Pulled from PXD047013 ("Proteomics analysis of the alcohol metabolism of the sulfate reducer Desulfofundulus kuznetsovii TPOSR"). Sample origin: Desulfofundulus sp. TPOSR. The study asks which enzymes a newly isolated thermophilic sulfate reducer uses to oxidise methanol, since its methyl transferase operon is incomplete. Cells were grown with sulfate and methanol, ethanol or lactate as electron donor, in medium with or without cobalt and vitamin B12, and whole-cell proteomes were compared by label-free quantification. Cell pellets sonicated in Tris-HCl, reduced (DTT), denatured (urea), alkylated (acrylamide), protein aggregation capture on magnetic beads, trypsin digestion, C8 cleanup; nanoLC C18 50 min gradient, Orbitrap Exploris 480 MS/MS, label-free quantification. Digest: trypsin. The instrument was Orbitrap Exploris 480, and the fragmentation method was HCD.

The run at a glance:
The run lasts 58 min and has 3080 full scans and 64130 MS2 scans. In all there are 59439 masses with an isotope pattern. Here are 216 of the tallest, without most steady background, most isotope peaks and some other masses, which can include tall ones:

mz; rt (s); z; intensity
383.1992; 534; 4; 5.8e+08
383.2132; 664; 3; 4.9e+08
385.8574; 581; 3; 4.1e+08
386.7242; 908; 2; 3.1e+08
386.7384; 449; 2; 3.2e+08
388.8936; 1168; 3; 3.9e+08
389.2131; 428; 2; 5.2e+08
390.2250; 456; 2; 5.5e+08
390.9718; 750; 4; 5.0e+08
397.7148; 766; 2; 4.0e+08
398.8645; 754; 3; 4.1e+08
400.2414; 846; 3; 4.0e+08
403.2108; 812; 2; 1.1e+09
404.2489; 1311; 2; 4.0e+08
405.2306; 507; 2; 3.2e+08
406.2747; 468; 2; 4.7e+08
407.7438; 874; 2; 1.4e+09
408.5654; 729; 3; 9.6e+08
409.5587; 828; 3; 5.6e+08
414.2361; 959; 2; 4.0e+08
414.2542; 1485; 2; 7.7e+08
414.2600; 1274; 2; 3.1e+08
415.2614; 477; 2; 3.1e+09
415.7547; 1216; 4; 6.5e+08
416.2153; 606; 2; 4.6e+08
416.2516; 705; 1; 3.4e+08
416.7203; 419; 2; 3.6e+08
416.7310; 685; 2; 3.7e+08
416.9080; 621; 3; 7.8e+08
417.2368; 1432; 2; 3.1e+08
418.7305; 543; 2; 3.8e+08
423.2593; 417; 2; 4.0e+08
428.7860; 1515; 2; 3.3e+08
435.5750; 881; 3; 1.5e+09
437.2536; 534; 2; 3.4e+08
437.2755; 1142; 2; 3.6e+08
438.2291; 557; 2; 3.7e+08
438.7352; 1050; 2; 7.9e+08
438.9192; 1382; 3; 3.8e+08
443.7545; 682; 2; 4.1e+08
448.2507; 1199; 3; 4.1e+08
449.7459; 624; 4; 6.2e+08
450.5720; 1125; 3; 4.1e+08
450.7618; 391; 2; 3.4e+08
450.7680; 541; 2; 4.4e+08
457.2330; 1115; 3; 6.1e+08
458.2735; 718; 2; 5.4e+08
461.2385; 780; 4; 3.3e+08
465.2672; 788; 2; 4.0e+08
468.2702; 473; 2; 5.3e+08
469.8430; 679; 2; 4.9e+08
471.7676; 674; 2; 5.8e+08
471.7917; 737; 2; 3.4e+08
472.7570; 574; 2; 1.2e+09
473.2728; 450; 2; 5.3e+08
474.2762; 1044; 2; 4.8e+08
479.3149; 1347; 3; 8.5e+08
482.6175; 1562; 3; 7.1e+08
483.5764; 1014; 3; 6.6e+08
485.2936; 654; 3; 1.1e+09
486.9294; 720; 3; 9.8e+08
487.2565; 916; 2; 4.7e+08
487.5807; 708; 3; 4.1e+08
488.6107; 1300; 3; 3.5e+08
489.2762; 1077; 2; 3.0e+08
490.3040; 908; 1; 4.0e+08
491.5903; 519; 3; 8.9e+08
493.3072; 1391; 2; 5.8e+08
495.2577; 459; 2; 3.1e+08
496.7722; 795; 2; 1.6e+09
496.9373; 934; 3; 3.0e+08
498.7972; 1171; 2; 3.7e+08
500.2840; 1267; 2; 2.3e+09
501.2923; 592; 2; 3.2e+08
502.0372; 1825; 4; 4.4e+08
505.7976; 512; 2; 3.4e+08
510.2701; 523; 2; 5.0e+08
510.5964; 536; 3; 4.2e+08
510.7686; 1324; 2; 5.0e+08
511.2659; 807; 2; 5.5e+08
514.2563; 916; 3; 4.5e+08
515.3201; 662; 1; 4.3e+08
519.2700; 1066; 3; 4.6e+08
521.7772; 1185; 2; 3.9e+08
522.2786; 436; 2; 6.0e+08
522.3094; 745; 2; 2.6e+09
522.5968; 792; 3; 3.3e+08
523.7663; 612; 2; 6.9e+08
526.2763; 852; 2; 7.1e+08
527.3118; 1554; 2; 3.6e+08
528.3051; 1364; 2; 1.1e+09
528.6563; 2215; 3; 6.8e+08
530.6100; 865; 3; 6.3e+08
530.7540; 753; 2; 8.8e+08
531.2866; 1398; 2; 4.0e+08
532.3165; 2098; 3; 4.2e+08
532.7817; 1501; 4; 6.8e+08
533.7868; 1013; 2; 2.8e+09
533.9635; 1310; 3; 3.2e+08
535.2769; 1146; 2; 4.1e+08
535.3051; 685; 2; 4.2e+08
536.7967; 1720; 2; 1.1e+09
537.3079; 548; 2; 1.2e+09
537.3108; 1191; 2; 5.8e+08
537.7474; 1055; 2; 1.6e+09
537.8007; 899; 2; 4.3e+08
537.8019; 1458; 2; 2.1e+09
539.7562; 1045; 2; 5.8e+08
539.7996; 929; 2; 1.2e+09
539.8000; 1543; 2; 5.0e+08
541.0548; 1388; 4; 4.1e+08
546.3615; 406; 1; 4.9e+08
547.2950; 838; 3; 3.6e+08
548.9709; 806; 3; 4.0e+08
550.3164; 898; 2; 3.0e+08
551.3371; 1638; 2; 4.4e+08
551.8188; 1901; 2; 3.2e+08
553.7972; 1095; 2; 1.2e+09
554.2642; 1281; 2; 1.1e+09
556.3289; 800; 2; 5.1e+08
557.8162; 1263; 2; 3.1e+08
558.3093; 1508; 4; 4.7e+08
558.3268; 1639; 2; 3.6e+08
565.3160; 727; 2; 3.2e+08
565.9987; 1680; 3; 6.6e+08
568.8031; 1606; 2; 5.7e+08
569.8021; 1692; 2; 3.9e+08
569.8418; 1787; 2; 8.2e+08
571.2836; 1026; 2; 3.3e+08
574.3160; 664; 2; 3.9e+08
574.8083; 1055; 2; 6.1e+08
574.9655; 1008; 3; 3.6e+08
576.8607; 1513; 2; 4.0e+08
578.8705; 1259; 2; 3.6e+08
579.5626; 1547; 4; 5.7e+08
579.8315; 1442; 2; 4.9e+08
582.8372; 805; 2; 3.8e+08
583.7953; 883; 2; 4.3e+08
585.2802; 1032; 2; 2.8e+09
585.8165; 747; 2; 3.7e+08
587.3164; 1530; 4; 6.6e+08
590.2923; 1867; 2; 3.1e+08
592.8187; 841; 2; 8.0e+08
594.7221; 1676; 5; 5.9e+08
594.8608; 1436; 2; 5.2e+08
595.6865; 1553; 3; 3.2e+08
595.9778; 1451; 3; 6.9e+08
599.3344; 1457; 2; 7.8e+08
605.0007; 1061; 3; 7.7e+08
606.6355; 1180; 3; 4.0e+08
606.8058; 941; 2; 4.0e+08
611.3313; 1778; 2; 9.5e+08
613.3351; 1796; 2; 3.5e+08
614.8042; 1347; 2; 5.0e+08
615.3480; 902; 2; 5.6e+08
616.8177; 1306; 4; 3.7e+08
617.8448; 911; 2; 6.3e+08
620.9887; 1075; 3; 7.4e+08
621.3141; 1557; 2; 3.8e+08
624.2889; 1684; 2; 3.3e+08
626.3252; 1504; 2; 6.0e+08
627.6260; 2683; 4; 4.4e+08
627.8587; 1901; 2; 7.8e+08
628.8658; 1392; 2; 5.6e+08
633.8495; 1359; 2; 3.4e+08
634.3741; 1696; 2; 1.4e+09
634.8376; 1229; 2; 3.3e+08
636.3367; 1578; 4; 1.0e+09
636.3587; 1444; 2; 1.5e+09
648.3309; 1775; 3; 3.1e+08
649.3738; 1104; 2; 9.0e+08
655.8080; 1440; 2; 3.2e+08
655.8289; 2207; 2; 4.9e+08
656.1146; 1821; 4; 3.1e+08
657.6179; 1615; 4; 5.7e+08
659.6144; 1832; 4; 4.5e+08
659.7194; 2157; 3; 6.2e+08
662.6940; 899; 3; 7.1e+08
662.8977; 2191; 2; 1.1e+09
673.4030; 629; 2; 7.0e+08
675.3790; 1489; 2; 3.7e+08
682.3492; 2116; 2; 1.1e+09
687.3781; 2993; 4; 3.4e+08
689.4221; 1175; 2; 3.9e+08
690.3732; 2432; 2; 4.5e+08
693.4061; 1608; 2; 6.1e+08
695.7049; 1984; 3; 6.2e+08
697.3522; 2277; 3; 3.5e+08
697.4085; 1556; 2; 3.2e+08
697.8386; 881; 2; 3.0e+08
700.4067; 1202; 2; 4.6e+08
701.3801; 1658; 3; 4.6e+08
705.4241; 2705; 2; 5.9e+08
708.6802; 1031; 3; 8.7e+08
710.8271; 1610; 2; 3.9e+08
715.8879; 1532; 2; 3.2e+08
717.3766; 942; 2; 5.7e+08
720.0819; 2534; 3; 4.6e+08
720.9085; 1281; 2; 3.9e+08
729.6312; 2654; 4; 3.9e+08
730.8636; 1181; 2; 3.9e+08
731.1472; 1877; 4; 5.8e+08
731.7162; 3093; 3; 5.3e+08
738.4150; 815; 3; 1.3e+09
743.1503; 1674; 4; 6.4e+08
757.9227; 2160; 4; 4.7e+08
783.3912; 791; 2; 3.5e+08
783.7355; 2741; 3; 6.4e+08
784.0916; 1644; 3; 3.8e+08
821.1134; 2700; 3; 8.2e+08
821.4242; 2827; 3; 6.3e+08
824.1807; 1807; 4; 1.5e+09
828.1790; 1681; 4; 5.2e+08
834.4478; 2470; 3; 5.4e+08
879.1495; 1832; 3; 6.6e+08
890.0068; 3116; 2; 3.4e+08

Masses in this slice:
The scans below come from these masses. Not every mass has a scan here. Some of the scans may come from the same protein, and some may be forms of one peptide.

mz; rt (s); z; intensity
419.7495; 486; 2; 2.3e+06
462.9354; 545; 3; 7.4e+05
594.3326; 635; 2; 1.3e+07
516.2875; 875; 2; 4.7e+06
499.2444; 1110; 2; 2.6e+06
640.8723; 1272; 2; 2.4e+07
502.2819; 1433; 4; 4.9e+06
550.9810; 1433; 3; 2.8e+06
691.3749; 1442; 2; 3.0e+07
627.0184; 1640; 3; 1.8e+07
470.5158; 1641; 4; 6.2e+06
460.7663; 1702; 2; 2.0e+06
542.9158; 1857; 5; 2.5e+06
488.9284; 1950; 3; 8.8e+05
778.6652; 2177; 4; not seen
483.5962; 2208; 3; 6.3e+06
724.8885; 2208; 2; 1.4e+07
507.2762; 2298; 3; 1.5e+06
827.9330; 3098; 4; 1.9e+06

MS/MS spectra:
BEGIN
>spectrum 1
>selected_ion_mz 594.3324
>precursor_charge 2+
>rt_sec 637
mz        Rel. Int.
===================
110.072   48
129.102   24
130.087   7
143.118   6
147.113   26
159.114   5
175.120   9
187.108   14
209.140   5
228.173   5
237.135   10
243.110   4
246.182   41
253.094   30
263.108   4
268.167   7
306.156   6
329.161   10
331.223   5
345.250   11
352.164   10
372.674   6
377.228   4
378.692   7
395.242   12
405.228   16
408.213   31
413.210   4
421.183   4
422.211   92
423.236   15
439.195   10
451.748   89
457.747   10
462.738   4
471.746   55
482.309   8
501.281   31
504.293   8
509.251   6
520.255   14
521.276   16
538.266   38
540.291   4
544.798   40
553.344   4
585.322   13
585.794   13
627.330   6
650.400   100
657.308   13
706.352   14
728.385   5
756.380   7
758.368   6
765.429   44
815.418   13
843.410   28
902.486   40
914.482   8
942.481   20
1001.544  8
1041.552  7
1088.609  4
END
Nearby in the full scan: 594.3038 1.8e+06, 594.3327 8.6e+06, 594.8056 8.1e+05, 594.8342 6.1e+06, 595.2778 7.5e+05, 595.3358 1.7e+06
Best candidate: VSVHDPAHVVK 0.99
What each peak is: immonium H (110.072), y1-18 (129.102), y1-17 (130.087), y1 (147.113), a2 (159.114), b2 (187.108), internal-VH-28 (209.140), y2-18 (228.173), internal-VH (237.135), y2 (246.182), internal-HD (253.094), b3-18 (268.167), internal-PAH (306.156), y3 (345.250), internal-VHD (352.164), a4 (395.242), b4-18 (405.228), internal-HDPA (421.183), b8^2+ (422.211), b4 (423.236), internal-SVHD (439.195), y8^2+ (451.748), b9-18^2+ (462.738), b9^2+ (471.746), y4 (482.309), y9^2+ (501.281), internal-PAHVV (504.293), b5-18 (520.255), b10^2+ (521.276), b5 (538.266), y10^2+ (544.798), y5 (553.344), precursor-18^2+ (585.322), y6 (650.400), b7 (706.352), y7 (765.429), a8 (815.418), b8 (843.410), y8 (902.486), a9 (914.482), b9 (942.481), b10 (1041.552)

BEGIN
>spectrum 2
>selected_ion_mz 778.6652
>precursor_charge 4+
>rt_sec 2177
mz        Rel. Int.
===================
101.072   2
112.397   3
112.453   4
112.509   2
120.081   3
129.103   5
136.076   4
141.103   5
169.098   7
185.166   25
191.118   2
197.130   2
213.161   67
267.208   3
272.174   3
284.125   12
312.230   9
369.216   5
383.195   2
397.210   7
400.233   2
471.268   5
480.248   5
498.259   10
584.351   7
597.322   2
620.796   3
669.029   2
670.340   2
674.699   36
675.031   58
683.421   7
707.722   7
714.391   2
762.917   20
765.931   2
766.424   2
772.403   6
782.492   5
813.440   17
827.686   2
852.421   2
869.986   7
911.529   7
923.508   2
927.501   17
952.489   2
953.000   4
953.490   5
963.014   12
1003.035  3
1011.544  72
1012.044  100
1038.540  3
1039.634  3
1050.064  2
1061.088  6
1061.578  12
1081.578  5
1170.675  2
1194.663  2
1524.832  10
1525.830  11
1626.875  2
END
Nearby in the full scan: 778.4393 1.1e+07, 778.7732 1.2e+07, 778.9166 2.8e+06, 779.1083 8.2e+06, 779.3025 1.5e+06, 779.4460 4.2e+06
Best candidate: VLPDRVVFTYQGDGDLAAIGTGEIVHAAAR 0.60
What each peak is: immonium Q (101.072), immonium F (120.081), immonium Y (136.076), a2 (185.166), b2 (213.161), y9 (923.508), y20-18^2+ (952.489), y11 (1081.578), y12 (1194.663)

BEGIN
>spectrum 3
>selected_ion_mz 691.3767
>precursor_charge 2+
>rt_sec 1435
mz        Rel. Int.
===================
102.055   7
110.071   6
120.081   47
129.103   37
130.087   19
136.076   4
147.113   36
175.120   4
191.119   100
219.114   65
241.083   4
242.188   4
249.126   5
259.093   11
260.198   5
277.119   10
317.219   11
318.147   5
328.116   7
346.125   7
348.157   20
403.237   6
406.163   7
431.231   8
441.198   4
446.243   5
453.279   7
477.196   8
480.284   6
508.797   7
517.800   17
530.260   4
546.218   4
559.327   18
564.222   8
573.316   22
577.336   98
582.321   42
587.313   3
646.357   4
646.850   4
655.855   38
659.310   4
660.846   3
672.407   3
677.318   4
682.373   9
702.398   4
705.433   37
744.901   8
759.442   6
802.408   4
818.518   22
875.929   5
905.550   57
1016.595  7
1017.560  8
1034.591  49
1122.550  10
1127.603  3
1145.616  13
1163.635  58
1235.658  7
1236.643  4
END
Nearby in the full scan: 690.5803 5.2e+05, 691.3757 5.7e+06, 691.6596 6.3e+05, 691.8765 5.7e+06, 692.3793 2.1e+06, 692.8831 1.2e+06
Best candidate: AFEESLKPYGIK 0.99
What each peak is: immonium E (102.055), immonium F (120.081), y1-18 (129.103), y1-17 (130.087), immonium Y (136.076), y1 (147.113), a2 (191.119), b2 (219.114), internal-EE-18 (241.083), y2-18 (242.188), internal-FE-28 (249.126), internal-EE (259.093), y2 (260.198), internal-FE (277.119), y3 (317.219), internal-PYG (318.147), internal-EES-18 (328.116), internal-EES (346.125), b3 (348.157), internal-FEE (406.163), internal-PYGI (431.231), internal-KPYG (446.243), y8^2+ (453.279), b4 (477.196), y4 (480.284), y9-18^2+ (508.797), y9^2+ (517.800), b5-18 (546.218), y10-18^2+ (573.316), y5 (577.336), y10^2+ (582.321), y11-18^2+ (646.850), y11^2+ (655.855), b6-18 (659.310), b6 (677.318), precursor-18^2+ (682.373), y6 (705.433), y7 (818.518), y8 (905.550), y9-17 (1017.560), y9 (1034.591), b10 (1122.550), y10-18 (1145.616), y10 (1163.635)

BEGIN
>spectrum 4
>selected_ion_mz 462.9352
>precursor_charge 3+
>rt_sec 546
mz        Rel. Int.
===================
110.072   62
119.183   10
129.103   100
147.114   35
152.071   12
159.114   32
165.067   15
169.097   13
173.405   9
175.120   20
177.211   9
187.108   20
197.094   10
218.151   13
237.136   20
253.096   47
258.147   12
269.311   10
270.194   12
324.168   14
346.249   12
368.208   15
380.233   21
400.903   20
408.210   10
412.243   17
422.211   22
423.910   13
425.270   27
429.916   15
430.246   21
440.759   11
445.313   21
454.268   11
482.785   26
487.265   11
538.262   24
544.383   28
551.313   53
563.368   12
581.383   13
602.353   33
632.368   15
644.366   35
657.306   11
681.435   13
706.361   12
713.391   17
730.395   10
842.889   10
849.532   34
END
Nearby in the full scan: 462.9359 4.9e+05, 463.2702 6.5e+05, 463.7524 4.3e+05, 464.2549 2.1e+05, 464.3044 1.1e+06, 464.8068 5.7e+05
Relative to scan 1, this peptide measures about 199.13 Da heavier. Shared peaks include that scan's b2, b5, b7, b8^2+ and y1. Shifted by that mass, divided by the ion's charge: scan 1's y2 to 445.313 (y4 here), y3 to 544.383 (y5 here), y4 to 681.435 (y6 here), y6 to 849.532 (y8 here), y8^2+ to 551.313 (y10^2+ here).
Best candidate: VSVHDPAHVVKAK 0.99
What each peak is: immonium H (110.072), y1-18 (129.103), y1 (147.114), a2 (159.114), b2-18 (169.097), b2 (187.108), y2 (218.151), internal-VH (237.136), internal-HD (253.096), internal-SVH (324.168), y3 (346.249), y11^3+ (400.903), b8^2+ (422.211), y8^2+ (425.270), y4 (445.313), y9^2+ (482.785), b5 (538.262), y5 (544.383), y10^2+ (551.313), y12^2+ (644.366), y6 (681.435), b7 (706.361), y8 (849.532)

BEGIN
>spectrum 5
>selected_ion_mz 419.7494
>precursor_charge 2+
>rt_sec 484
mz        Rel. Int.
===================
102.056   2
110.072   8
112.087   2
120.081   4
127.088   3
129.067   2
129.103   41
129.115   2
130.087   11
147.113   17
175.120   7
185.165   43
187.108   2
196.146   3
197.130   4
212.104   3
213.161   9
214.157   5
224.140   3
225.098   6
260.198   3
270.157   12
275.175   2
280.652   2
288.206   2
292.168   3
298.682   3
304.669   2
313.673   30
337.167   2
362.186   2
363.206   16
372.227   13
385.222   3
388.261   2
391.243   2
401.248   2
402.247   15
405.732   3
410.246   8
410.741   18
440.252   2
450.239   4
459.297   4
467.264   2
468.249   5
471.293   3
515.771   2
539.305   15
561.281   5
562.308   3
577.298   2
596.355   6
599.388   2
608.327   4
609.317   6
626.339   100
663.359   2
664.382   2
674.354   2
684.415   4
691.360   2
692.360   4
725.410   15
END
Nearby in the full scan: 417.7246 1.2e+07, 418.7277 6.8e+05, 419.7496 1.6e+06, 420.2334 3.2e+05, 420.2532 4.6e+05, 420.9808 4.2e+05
Best candidate: LVSHNLR 0.99
What each peak is: immonium H (110.072), immonium R-17 (112.087), immonium R (129.115), y1 (175.120), a2 (185.165), internal-VS (187.108), b2 (213.161), internal-SH (225.098), y4^2+ (270.157), y2 (288.206), y5-18^2+ (304.669), y5^2+ (313.673), y6^2+ (363.206), y3-17 (385.222), y3 (402.247), precursor-18^2+ (410.741), y4 (539.305), y5-18 (608.327), y5-17 (609.317), y5 (626.339), b6 (664.382), y6 (725.410)

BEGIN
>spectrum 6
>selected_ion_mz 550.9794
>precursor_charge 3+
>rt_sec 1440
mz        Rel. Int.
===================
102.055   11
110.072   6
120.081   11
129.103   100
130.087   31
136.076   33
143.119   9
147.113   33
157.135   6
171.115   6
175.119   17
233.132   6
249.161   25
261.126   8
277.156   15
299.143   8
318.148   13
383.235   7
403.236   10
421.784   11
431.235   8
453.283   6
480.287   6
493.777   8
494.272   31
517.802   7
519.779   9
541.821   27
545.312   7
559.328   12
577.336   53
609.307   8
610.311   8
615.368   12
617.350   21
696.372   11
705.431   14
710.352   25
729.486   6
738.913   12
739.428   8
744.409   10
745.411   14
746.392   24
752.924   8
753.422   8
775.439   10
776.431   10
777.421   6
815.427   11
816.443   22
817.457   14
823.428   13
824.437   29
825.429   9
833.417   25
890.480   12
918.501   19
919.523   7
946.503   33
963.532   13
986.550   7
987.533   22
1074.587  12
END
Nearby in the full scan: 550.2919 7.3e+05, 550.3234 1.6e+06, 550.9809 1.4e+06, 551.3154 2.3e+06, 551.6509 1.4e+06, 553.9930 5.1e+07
Compared with scan 3, the neutral mass is about 269.18 Da heavier. Shared peaks include scan 3's y1, y4, y5, y6, y8^2+ and y9^2+. Moved by the same mass: that scan's b6 to 946.503 (b8 here).
Best candidate: IRAFEESLKPYGIK 0.99
What each peak is: immonium E (102.055), immonium F (120.081), y1-18 (129.103), y1-17 (130.087), immonium Y (136.076), y1 (147.113), internal-PYG (318.148), y8^2+ (453.283), y4 (480.287), y9^2+ (517.802), precursor-17^3+ (545.312), y5 (577.336), b5 (617.350), b12^2+ (696.372), y6 (705.431), b13-17^2+ (744.409), b6 (746.392), b13^2+ (752.924), b13^2+ M+1 (753.422), b7 (833.417), b8 (946.503), b9 (1074.587)

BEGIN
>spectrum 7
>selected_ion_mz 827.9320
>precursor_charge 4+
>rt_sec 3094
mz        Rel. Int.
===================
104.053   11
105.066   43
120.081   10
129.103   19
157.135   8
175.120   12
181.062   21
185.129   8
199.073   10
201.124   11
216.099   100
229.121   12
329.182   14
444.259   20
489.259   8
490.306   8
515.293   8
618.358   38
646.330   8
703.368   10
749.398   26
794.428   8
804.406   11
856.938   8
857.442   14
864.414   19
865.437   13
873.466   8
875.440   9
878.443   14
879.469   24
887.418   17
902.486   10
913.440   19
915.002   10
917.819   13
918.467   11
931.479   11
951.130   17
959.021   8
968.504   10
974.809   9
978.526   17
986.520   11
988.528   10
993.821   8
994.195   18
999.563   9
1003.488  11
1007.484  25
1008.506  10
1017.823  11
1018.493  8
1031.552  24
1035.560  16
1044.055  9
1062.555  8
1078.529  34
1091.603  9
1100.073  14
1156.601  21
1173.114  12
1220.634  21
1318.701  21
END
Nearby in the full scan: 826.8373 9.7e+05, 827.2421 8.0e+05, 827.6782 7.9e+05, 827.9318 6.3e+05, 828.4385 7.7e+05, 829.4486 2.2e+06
Best candidate: SQLDIDPVQLEVTRHALQSVAEEMGATLTR isolated at M+1 0.98
What each peak is: immonium M (104.053), internal-AL-28 (157.135), y1 (175.120), internal-AL (185.129), b2-17 (199.073), internal-VT (201.124), b2 (216.099), internal-LD (229.121), b3 (329.182), y4 (490.306), y6 (618.358), y7 (749.398), y16^2+ (857.442), y8 (878.443), y24^3+ (879.469), y25^3+ (917.819), y9 (1007.484), y28^3+ (1031.552), y19^2+ (1035.560), y10 (1078.529), y20^2+ (1100.073), y21^2+ (1156.601), y22^2+ (1220.634), y24^2+ (1318.701)

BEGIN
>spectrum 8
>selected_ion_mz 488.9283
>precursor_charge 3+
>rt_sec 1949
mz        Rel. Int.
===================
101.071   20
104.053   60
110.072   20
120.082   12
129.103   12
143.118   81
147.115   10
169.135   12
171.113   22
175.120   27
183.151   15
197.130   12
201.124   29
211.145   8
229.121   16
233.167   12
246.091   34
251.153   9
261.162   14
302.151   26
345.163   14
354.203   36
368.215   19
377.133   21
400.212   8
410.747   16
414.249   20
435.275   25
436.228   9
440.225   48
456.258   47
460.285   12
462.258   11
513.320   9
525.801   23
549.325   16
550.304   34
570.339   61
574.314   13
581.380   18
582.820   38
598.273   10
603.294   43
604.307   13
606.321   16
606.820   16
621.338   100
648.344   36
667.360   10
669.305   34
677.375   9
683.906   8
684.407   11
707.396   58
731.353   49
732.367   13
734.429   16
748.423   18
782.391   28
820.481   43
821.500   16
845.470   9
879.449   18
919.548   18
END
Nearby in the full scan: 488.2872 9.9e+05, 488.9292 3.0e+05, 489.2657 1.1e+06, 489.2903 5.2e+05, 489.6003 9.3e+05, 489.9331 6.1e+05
Best candidate: RGEIM[+15.9949]QIADIFR 0.99
What each peak is: immonium Q (101.071), immonium M (104.053), immonium F (120.082), y1 (175.120), b5^2+ (302.151), y3 (435.275), b4 (456.258), y4 (550.304), b5 (603.294), y5-17 (604.307), y5 (621.338), b6-64 (667.360), b6 (731.353), y6 (734.429)

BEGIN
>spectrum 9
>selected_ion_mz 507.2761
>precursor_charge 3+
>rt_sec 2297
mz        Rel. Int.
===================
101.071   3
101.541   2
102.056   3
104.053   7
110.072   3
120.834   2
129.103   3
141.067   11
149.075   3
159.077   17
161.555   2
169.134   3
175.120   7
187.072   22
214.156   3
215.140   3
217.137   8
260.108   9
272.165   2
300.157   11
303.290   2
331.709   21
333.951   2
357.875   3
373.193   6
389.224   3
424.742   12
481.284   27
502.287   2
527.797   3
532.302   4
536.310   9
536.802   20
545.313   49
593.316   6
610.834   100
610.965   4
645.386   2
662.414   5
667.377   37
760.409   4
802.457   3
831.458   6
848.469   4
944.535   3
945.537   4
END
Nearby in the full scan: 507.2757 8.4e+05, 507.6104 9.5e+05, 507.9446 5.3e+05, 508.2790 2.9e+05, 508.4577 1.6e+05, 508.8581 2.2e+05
Best candidate: GEIMQIADIFRAR 0.99
What each peak is: immonium Q (101.071), immonium E (102.056), immonium M (104.053), a2 (159.077), y1 (175.120), b2 (187.072), internal-MQ (260.108), a3 (272.165), b3 (300.157), y5^2+ (331.709), internal-IMQ (373.193), y6^2+ (389.224), y7^2+ (424.742), y8^2+ (481.284), y4-17 (532.302), y9-18^2+ (536.310), y9-17^2+ (536.802), y9^2+ (545.313), y10^2+ (610.834), y5-17 (645.386), y5 (662.414), y11^2+ (667.377), y6-17 (760.409), y7-17 (831.458), y7 (848.469), y8-17 (944.535), y8-17 M+1 (945.537)

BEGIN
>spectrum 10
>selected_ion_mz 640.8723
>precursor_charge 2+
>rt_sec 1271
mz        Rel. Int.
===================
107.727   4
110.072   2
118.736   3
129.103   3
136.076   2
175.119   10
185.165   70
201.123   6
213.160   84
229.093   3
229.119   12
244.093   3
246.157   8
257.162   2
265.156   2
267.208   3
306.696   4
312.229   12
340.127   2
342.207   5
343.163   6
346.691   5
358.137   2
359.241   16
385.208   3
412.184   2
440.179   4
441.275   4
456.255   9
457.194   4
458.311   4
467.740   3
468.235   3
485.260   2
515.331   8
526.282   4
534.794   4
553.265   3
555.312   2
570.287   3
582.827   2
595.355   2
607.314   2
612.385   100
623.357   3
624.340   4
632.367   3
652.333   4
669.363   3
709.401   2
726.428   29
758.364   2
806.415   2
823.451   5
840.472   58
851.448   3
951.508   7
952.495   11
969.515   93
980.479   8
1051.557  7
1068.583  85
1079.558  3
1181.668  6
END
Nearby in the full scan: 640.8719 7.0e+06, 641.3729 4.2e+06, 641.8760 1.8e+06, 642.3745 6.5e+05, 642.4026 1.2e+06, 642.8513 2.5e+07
Best candidate: VLVENNPGVLAR 0.99
What each peak is: y1 (175.119), a2 (185.165), internal-VE-28 (201.123), b2 (213.160), internal-NN (229.093), internal-VE (229.119), internal-EN (244.093), y2 (246.157), y6^2+ (306.696), b3 (312.229), internal-ENN-18 (340.127), internal-VEN (343.163), internal-ENN (358.137), y3 (359.241), b4 (441.275), y4 (458.311), y9^2+ (485.260), y5 (515.331), y10-17^2+ (526.282), y10^2+ (534.794), b5 (555.312), y11-17^2+ (582.827), y6-17 (595.355), y6 (612.385), b6-17 (652.333), b6 (669.363), y7-17 (709.401), y7 (726.428), b8-17 (806.415), y8-17 (823.451), y8 (840.472), y9-18 (951.508), y9-17 (952.495), y9 (969.515), y10-17 (1051.557), y10 (1068.583), y11 (1181.668)

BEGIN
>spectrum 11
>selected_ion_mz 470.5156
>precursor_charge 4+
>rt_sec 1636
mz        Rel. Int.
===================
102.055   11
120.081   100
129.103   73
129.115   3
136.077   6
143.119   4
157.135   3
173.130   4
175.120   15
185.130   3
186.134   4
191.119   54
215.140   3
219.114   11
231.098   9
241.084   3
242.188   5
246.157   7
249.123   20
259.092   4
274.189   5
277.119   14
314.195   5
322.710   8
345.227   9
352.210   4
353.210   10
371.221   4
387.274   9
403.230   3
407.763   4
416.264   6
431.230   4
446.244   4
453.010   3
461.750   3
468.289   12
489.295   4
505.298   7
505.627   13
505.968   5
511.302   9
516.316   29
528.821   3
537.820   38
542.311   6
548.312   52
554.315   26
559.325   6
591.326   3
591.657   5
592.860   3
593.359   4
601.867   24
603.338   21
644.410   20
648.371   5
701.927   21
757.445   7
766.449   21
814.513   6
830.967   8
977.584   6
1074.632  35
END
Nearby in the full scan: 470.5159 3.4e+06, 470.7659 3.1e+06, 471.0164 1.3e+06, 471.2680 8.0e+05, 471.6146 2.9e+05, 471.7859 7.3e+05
Relative to scan 3, the neutral mass is about 497.29 Da heavier. The peaks in common include scan 3's b2. Moved by the same mass, divided by the ion's charge: scan 3's y1 to 644.410 (y5 here), y3 to 814.513 (y7 here), y4 to 977.584 (y8 here), y5 to 1074.632 (y9 here), y8^2+ to 701.927 (y12^2+ here).
Best candidate: AFEESLKPYGIKELVR 0.99
What each peak is: immonium E (102.055), immonium F (120.081), immonium R (129.115), immonium Y (136.077), y1 (175.120), a2 (191.119), b2 (219.114), internal-EE-28 (231.098), internal-EE-18 (241.084), internal-LK (242.188), internal-FE-28 (249.123), internal-EE (259.092), y2 (274.189), internal-FE (277.119), y5-17^2+ (314.195), y5^2+ (322.710), y3 (387.274), y7^2+ (407.763), internal-PYGI (431.230), internal-KPYG (446.244), y12^3+ (468.289), y8^2+ (489.295), y13^3+ (511.302), y4 (516.316), y9-18^2+ (528.821), y9^2+ (537.820), y14^3+ (554.315), internal-PYGIK (559.325), y10-18^2+ (592.860), y10-17^2+ (593.359), y10^2+ (601.867), y15^3+ (603.338), y5 (644.410), y12^2+ (701.927), y13-18^2+ (757.445), y13^2+ (766.449), y7 (814.513), y14^2+ (830.967), y8 (977.584), y9 (1074.632)

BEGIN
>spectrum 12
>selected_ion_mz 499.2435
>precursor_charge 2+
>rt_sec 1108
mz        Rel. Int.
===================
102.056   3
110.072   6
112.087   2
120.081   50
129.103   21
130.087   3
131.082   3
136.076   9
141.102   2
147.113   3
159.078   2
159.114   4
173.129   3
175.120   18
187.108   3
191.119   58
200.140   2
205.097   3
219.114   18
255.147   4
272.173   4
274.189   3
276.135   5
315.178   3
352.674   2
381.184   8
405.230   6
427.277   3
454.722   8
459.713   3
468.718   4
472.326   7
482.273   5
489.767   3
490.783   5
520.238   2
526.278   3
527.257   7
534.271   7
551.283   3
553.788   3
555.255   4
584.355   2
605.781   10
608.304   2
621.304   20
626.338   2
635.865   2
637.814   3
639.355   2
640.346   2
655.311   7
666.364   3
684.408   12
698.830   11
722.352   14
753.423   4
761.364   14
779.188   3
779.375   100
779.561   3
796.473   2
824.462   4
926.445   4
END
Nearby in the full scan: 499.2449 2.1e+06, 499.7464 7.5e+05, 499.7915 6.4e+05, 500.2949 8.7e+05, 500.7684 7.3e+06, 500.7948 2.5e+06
Best candidate: AFGTSEMVR 0.99
What each peak is: immonium E (102.056), immonium R-17 (112.087), immonium F (120.081), internal-GT-28 (131.082), internal-GT (159.078), y1 (175.120), a2 (191.119), internal-FG (205.097), b2 (219.114), y2 (274.189), b3 (276.135), y6-18^2+ (352.674), y7-18^2+ (381.184), y3 (405.230), y8-18^2+ (454.722), y4 (534.271), y5 (621.304), y6 (722.352), y7-18 (761.364), y7 (779.375), y8 (926.445)

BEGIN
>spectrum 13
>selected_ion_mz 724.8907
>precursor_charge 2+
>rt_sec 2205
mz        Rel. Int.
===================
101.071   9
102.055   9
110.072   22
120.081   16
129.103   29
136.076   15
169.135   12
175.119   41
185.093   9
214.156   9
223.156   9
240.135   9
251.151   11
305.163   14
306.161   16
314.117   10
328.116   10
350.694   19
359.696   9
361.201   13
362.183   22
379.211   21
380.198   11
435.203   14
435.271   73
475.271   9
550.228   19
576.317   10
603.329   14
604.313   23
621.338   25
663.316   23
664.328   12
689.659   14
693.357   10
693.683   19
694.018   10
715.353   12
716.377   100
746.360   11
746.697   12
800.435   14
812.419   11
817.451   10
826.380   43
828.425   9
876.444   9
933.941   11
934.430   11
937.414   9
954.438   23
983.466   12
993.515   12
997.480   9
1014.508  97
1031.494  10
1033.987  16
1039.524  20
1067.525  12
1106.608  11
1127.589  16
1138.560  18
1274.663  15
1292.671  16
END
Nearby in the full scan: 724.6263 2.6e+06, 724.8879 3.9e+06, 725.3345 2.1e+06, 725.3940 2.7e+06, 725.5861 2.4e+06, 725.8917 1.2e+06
Compared with scan 8, the neutral mass is about 16.00 Da lighter. Recurring here: that scan's y1, y3 and y5. Moved by the same mass: that scan's b6 to 715.353.
Best candidate: RGEIMQIADIFR 0.99
What each peak is: immonium Q (101.071), immonium E (102.055), immonium F (120.081), y1 (175.119), y2-17 (305.163), y3 (435.271), y5-18 (603.329), y5-17 (604.313), y5 (621.338), b6 (715.353), precursor-17^2+ (716.377), y8 (993.515), b9-17 (997.480), b9 (1014.508), y9 (1106.608), b10 (1127.589), b11 (1274.663), y11 (1292.671)

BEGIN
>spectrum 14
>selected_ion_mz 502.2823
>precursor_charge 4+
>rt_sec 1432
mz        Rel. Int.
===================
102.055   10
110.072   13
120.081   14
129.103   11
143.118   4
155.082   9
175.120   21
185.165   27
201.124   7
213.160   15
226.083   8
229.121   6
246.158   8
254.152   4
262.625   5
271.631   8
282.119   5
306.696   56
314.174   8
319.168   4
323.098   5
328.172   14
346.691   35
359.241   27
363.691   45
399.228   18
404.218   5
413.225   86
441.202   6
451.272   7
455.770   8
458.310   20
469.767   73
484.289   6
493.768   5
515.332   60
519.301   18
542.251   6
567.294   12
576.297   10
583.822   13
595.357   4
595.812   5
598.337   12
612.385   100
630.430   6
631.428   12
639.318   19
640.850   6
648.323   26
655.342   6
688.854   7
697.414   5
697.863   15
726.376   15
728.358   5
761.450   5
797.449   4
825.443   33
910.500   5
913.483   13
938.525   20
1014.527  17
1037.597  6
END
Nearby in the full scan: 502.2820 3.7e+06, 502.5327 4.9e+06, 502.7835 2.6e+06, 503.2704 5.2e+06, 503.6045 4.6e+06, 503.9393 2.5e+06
Against scan 10, this peptide measures about 725.37 Da heavier. Recurring here: scan 10's y1, y2, y3, y4, y5, y6 and y6^2+. Moved by the same mass: that scan's b2 to 938.525 (b8 here), b3 to 1037.597 (b9 here).
Best candidate: M[+15.9949]RHTLAVLVENNPGVLAR 0.99
What each peak is: immonium E (102.055), immonium H (110.072), internal-PG (155.082), y1 (175.120), internal-VE-28 (201.124), internal-VE (229.121), y2 (246.158), internal-PGV (254.152), b4-18^2+ (262.625), b4^2+ (271.631), y6^2+ (306.696), b5-18^2+ (319.168), b5^2+ (328.172), y3 (359.241), b6^2+ (363.691), b7-18^2+ (404.218), b7^2+ (413.225), b3 (441.202), y4 (458.310), b8^2+ (469.767), y5 (515.332), b9^2+ (519.301), b4 (542.251), b10^2+ (583.822), y6-17 (595.357), y6 (612.385), b11^2+ (640.850), b5 (655.342), b12^2+ (697.863), b6 (726.376), a7 (797.449), b7 (825.443), b8 (938.525), b9 (1037.597)
Likely interfering peptide: LVSGHTSEVFYIR [z=3] - b2 (213.160), y3 (451.272), y4 (598.337), y7 (913.483), y8 (1014.527)

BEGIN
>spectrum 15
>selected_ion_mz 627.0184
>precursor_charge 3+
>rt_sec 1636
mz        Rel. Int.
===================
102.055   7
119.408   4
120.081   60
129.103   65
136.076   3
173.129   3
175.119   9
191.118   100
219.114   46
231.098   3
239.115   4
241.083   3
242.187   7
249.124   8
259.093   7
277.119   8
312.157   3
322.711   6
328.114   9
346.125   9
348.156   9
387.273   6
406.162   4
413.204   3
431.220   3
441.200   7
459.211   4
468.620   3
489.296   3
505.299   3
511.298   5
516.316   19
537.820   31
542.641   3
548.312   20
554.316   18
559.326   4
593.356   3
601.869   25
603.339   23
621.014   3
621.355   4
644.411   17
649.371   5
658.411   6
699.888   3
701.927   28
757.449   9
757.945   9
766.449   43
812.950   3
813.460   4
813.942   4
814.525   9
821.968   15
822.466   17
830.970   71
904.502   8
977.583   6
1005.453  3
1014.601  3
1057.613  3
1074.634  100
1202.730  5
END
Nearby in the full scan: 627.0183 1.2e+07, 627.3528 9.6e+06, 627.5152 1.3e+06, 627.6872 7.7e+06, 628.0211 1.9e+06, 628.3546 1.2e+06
Same neutral mass as scan 11, in a different charge state and at about the same time. The peaks in common include that scan's y9^2+, y10^2+, y12^2+, y13^2+, y13^3+, y14^2+, y14^3+ and y15^3+.
Best candidate: AFEESLKPYGIKELVR 0.99
What each peak is: immonium E (102.055), immonium F (120.081), immonium Y (136.076), y1 (175.119), a2 (191.118), b2 (219.114), internal-EE-28 (231.098), internal-EE-18 (241.083), internal-LK (242.187), internal-FE-28 (249.124), internal-EE (259.093), internal-FE (277.119), y5^2+ (322.711), internal-EES-18 (328.114), internal-EES (346.125), b3 (348.156), y3 (387.273), internal-FEE (406.162), internal-EESL (459.211), y8^2+ (489.296), y13^3+ (511.298), y4 (516.316), y9^2+ (537.820), y14^3+ (554.316), internal-PYGIK (559.326), y10-17^2+ (593.356), y10^2+ (601.869), y15^3+ (603.339), precursor-18^3+ (621.014), y5 (644.411), y11^2+ (658.411), y12^2+ (701.927), y13-18^2+ (757.449), y13-18^2+ M+1 (757.945), y13^2+ (766.449), y7 (814.525), y14-18^2+ (821.968), y14-18^2+ M+1 (822.466), y14^2+ (830.970), y15^2+ (904.502), y8 (977.583), y9-17 (1057.613), y9 (1074.634), y10 (1202.730)

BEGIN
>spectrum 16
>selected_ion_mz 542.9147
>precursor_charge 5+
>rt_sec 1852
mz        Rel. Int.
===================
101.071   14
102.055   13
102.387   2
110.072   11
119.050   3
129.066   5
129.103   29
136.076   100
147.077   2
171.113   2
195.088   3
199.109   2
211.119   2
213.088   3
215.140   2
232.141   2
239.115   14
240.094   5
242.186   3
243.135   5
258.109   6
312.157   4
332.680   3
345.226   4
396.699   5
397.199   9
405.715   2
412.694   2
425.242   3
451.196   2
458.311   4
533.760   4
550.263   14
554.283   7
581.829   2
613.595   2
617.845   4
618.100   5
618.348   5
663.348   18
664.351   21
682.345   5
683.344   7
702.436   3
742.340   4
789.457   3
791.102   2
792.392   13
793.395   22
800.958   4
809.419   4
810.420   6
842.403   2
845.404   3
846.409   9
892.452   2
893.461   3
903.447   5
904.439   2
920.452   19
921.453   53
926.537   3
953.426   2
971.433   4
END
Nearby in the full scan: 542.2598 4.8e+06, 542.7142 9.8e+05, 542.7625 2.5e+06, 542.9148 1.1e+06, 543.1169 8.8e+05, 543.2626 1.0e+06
Best candidate: LKPTINQWQPDIIHVHSPFLLGR isolated at M+1 0.75; or LKPTIN[+0.9840]QWQPDIIHVHSPFLLGR 0.05
A deamidated peptide is hard to tell from a heavier isotope of the unmodified one.
What each peak is (first sequence): immonium Q (101.071), immonium H (110.072), y2 (232.141), b2 (242.186), y3 (345.226), y4 (458.311), y10^2+ (581.829), y6 (702.436), y7 (789.457), y20^3+ (791.102), y14^2+ (800.958), y8 (926.537)

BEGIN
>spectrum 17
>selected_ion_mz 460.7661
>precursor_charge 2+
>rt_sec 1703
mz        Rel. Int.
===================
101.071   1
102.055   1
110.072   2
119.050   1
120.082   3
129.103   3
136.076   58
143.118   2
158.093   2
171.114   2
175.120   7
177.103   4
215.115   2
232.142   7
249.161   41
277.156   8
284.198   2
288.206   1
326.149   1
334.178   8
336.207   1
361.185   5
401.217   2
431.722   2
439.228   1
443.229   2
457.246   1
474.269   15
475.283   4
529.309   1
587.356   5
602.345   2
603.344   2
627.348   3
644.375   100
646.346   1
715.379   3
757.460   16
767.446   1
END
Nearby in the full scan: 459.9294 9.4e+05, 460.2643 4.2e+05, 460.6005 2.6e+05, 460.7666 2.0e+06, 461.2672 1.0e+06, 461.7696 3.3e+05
Best candidate: YLGLLEGR 0.99
What each peak is: immonium E (102.055), immonium Y (136.076), internal-LG-28 (143.118), y1-17 (158.093), internal-LG (171.114), y1 (175.120), y2-17 (215.115), y2 (232.142), a2 (249.161), b2 (277.156), internal-LGL (284.198), b3 (334.178), y3 (361.185), y4-17 (457.246), y4 (474.269), y5 (587.356), y6-17 (627.348), y6 (644.375), y7 (757.460)

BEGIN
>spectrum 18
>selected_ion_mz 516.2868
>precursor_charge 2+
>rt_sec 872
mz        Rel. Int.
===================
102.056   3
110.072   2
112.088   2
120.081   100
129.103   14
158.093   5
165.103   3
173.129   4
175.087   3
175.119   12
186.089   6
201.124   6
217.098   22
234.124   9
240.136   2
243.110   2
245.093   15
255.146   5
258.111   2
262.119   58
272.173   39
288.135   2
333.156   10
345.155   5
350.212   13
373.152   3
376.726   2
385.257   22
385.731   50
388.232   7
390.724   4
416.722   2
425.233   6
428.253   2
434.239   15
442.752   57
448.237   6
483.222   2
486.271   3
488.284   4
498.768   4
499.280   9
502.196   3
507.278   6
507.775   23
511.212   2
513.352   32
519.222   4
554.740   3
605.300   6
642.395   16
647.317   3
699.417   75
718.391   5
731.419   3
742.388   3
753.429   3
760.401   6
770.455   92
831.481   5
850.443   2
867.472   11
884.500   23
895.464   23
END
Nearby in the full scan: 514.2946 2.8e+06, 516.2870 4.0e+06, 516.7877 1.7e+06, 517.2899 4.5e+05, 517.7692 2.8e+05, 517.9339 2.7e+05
Best candidate: FNANSLIPR 0.75
What each peak is: immonium R-17 (112.088), immonium F (120.081), y1-17 (158.093), internal-SL-28 (173.129), y1 (175.119), internal-NA (186.089), internal-SL (201.124), a2 (234.124), b2-17 (245.093), y2-17 (255.146), b2 (262.119), y2 (272.173), b3 (333.156), y6^2+ (350.212), y7-18^2+ (376.726), y3 (385.257), y7^2+ (385.731), internal-NSLI (428.253), y8-17^2+ (434.239), y8^2+ (442.752), precursor-18^2+ (507.278), precursor-17^2+ (507.775), b6 (647.317), y6 (699.417), b7-18 (742.388), y7-17 (753.429), b7 (760.401), y7 (770.455), y8-17 (867.472), y8 (884.500)

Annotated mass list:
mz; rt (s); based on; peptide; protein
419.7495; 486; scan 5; LVSHNLR; N-methylhydantoinase B (A0A1M6BBF4)
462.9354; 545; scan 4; VSVHDPAHVVKAK; 2-oxoglutarate ferredoxin oxidoreductase subunit beta (A0A1M6I7J2)
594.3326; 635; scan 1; VSVHDPAHVVK; 2-oxoglutarate ferredoxin oxidoreductase subunit beta (A0A1M6I7J2)
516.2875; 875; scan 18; FNANSLIPR (uncertain); -
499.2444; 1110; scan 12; AFGTSEMVR; Glycosyltransferase involved in cell wall bisynthesis (A0A1M6DFF7)
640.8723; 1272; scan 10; VLVENNPGVLAR; Acetolactate synthase small subunit (A0A1M6E5A2)
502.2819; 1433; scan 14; M[+15.9949]RHTLAVLVENNPGVLAR; Acetolactate synthase small subunit (A0A1M6E5A2)
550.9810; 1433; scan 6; IRAFEESLKPYGIK; Acetolactate synthase small subunit (A0A1M6E5A2)
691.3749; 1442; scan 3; AFEESLKPYGIK; Acetolactate synthase small subunit (A0A1M6E5A2)
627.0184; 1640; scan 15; AFEESLKPYGIKELVR; Acetolactate synthase small subunit (A0A1M6E5A2)
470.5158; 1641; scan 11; AFEESLKPYGIKELVR; Acetolactate synthase small subunit (A0A1M6E5A2)
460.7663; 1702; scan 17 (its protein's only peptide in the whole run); YLGLLEGR; xseA (rests on one peptide)
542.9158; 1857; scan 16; LKPTINQWQPDIIHVHSPFLLGR isolated at M+1 (uncertain); Glycosyltransferase involved in cell wall bisynthesis (A0A1M6DFF7), if the peptide is right
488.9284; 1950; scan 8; RGEIM[+15.9949]QIADIFR; Acetolactate synthase small subunit (A0A1M6E5A2)
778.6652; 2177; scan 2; VLPDRVVFTYQGDGDLAAIGTGEIVHAAAR (uncertain); 2-oxoglutarate ferredoxin oxidoreductase subunit beta (A0A1M6I7J2), if the peptide is right
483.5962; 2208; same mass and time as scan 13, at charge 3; RGEIMQIADIFR; Acetolactate synthase small subunit (A0A1M6E5A2)
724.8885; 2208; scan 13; RGEIMQIADIFR; Acetolactate synthase small subunit (A0A1M6E5A2)
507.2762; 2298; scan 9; GEIMQIADIFRAR; Acetolactate synthase small subunit (A0A1M6E5A2)
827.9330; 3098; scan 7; SQLDIDPVQLEVTRHALQSVAEEMGATLTR isolated at M+1; N-methylhydantoinase B (A0A1M6BBF4)

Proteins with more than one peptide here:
- Scans 1 and 4: 2 peptides of 2-oxoglutarate ferredoxin oxidoreductase subunit beta (SAMN02745219_02231, A0A1M6I7J2, Desulfofundulus thermosubterraneus). These scans cover residues 176-188 of its 248 residues. Scan 2 may belong here too.
- Scans 3, 6, 8, 9, 10, 11, 13, 14 and 15: 7 peptides of Acetolactate synthase small subunit (SAMN02745219_01103, A0A1M6E5A2, Desulfofundulus thermosubterraneus). These scans cover residues 1-18, 98-111 and 131-148 of its 172 residues.
- Scans 5 and 7: 2 peptides of N-methylhydantoinase B (SAMN02745219_00377, A0A1M6BBF4, Desulfofundulus thermosubterraneus). These scans cover residues 2-31 and 171-177 of its 609 residues.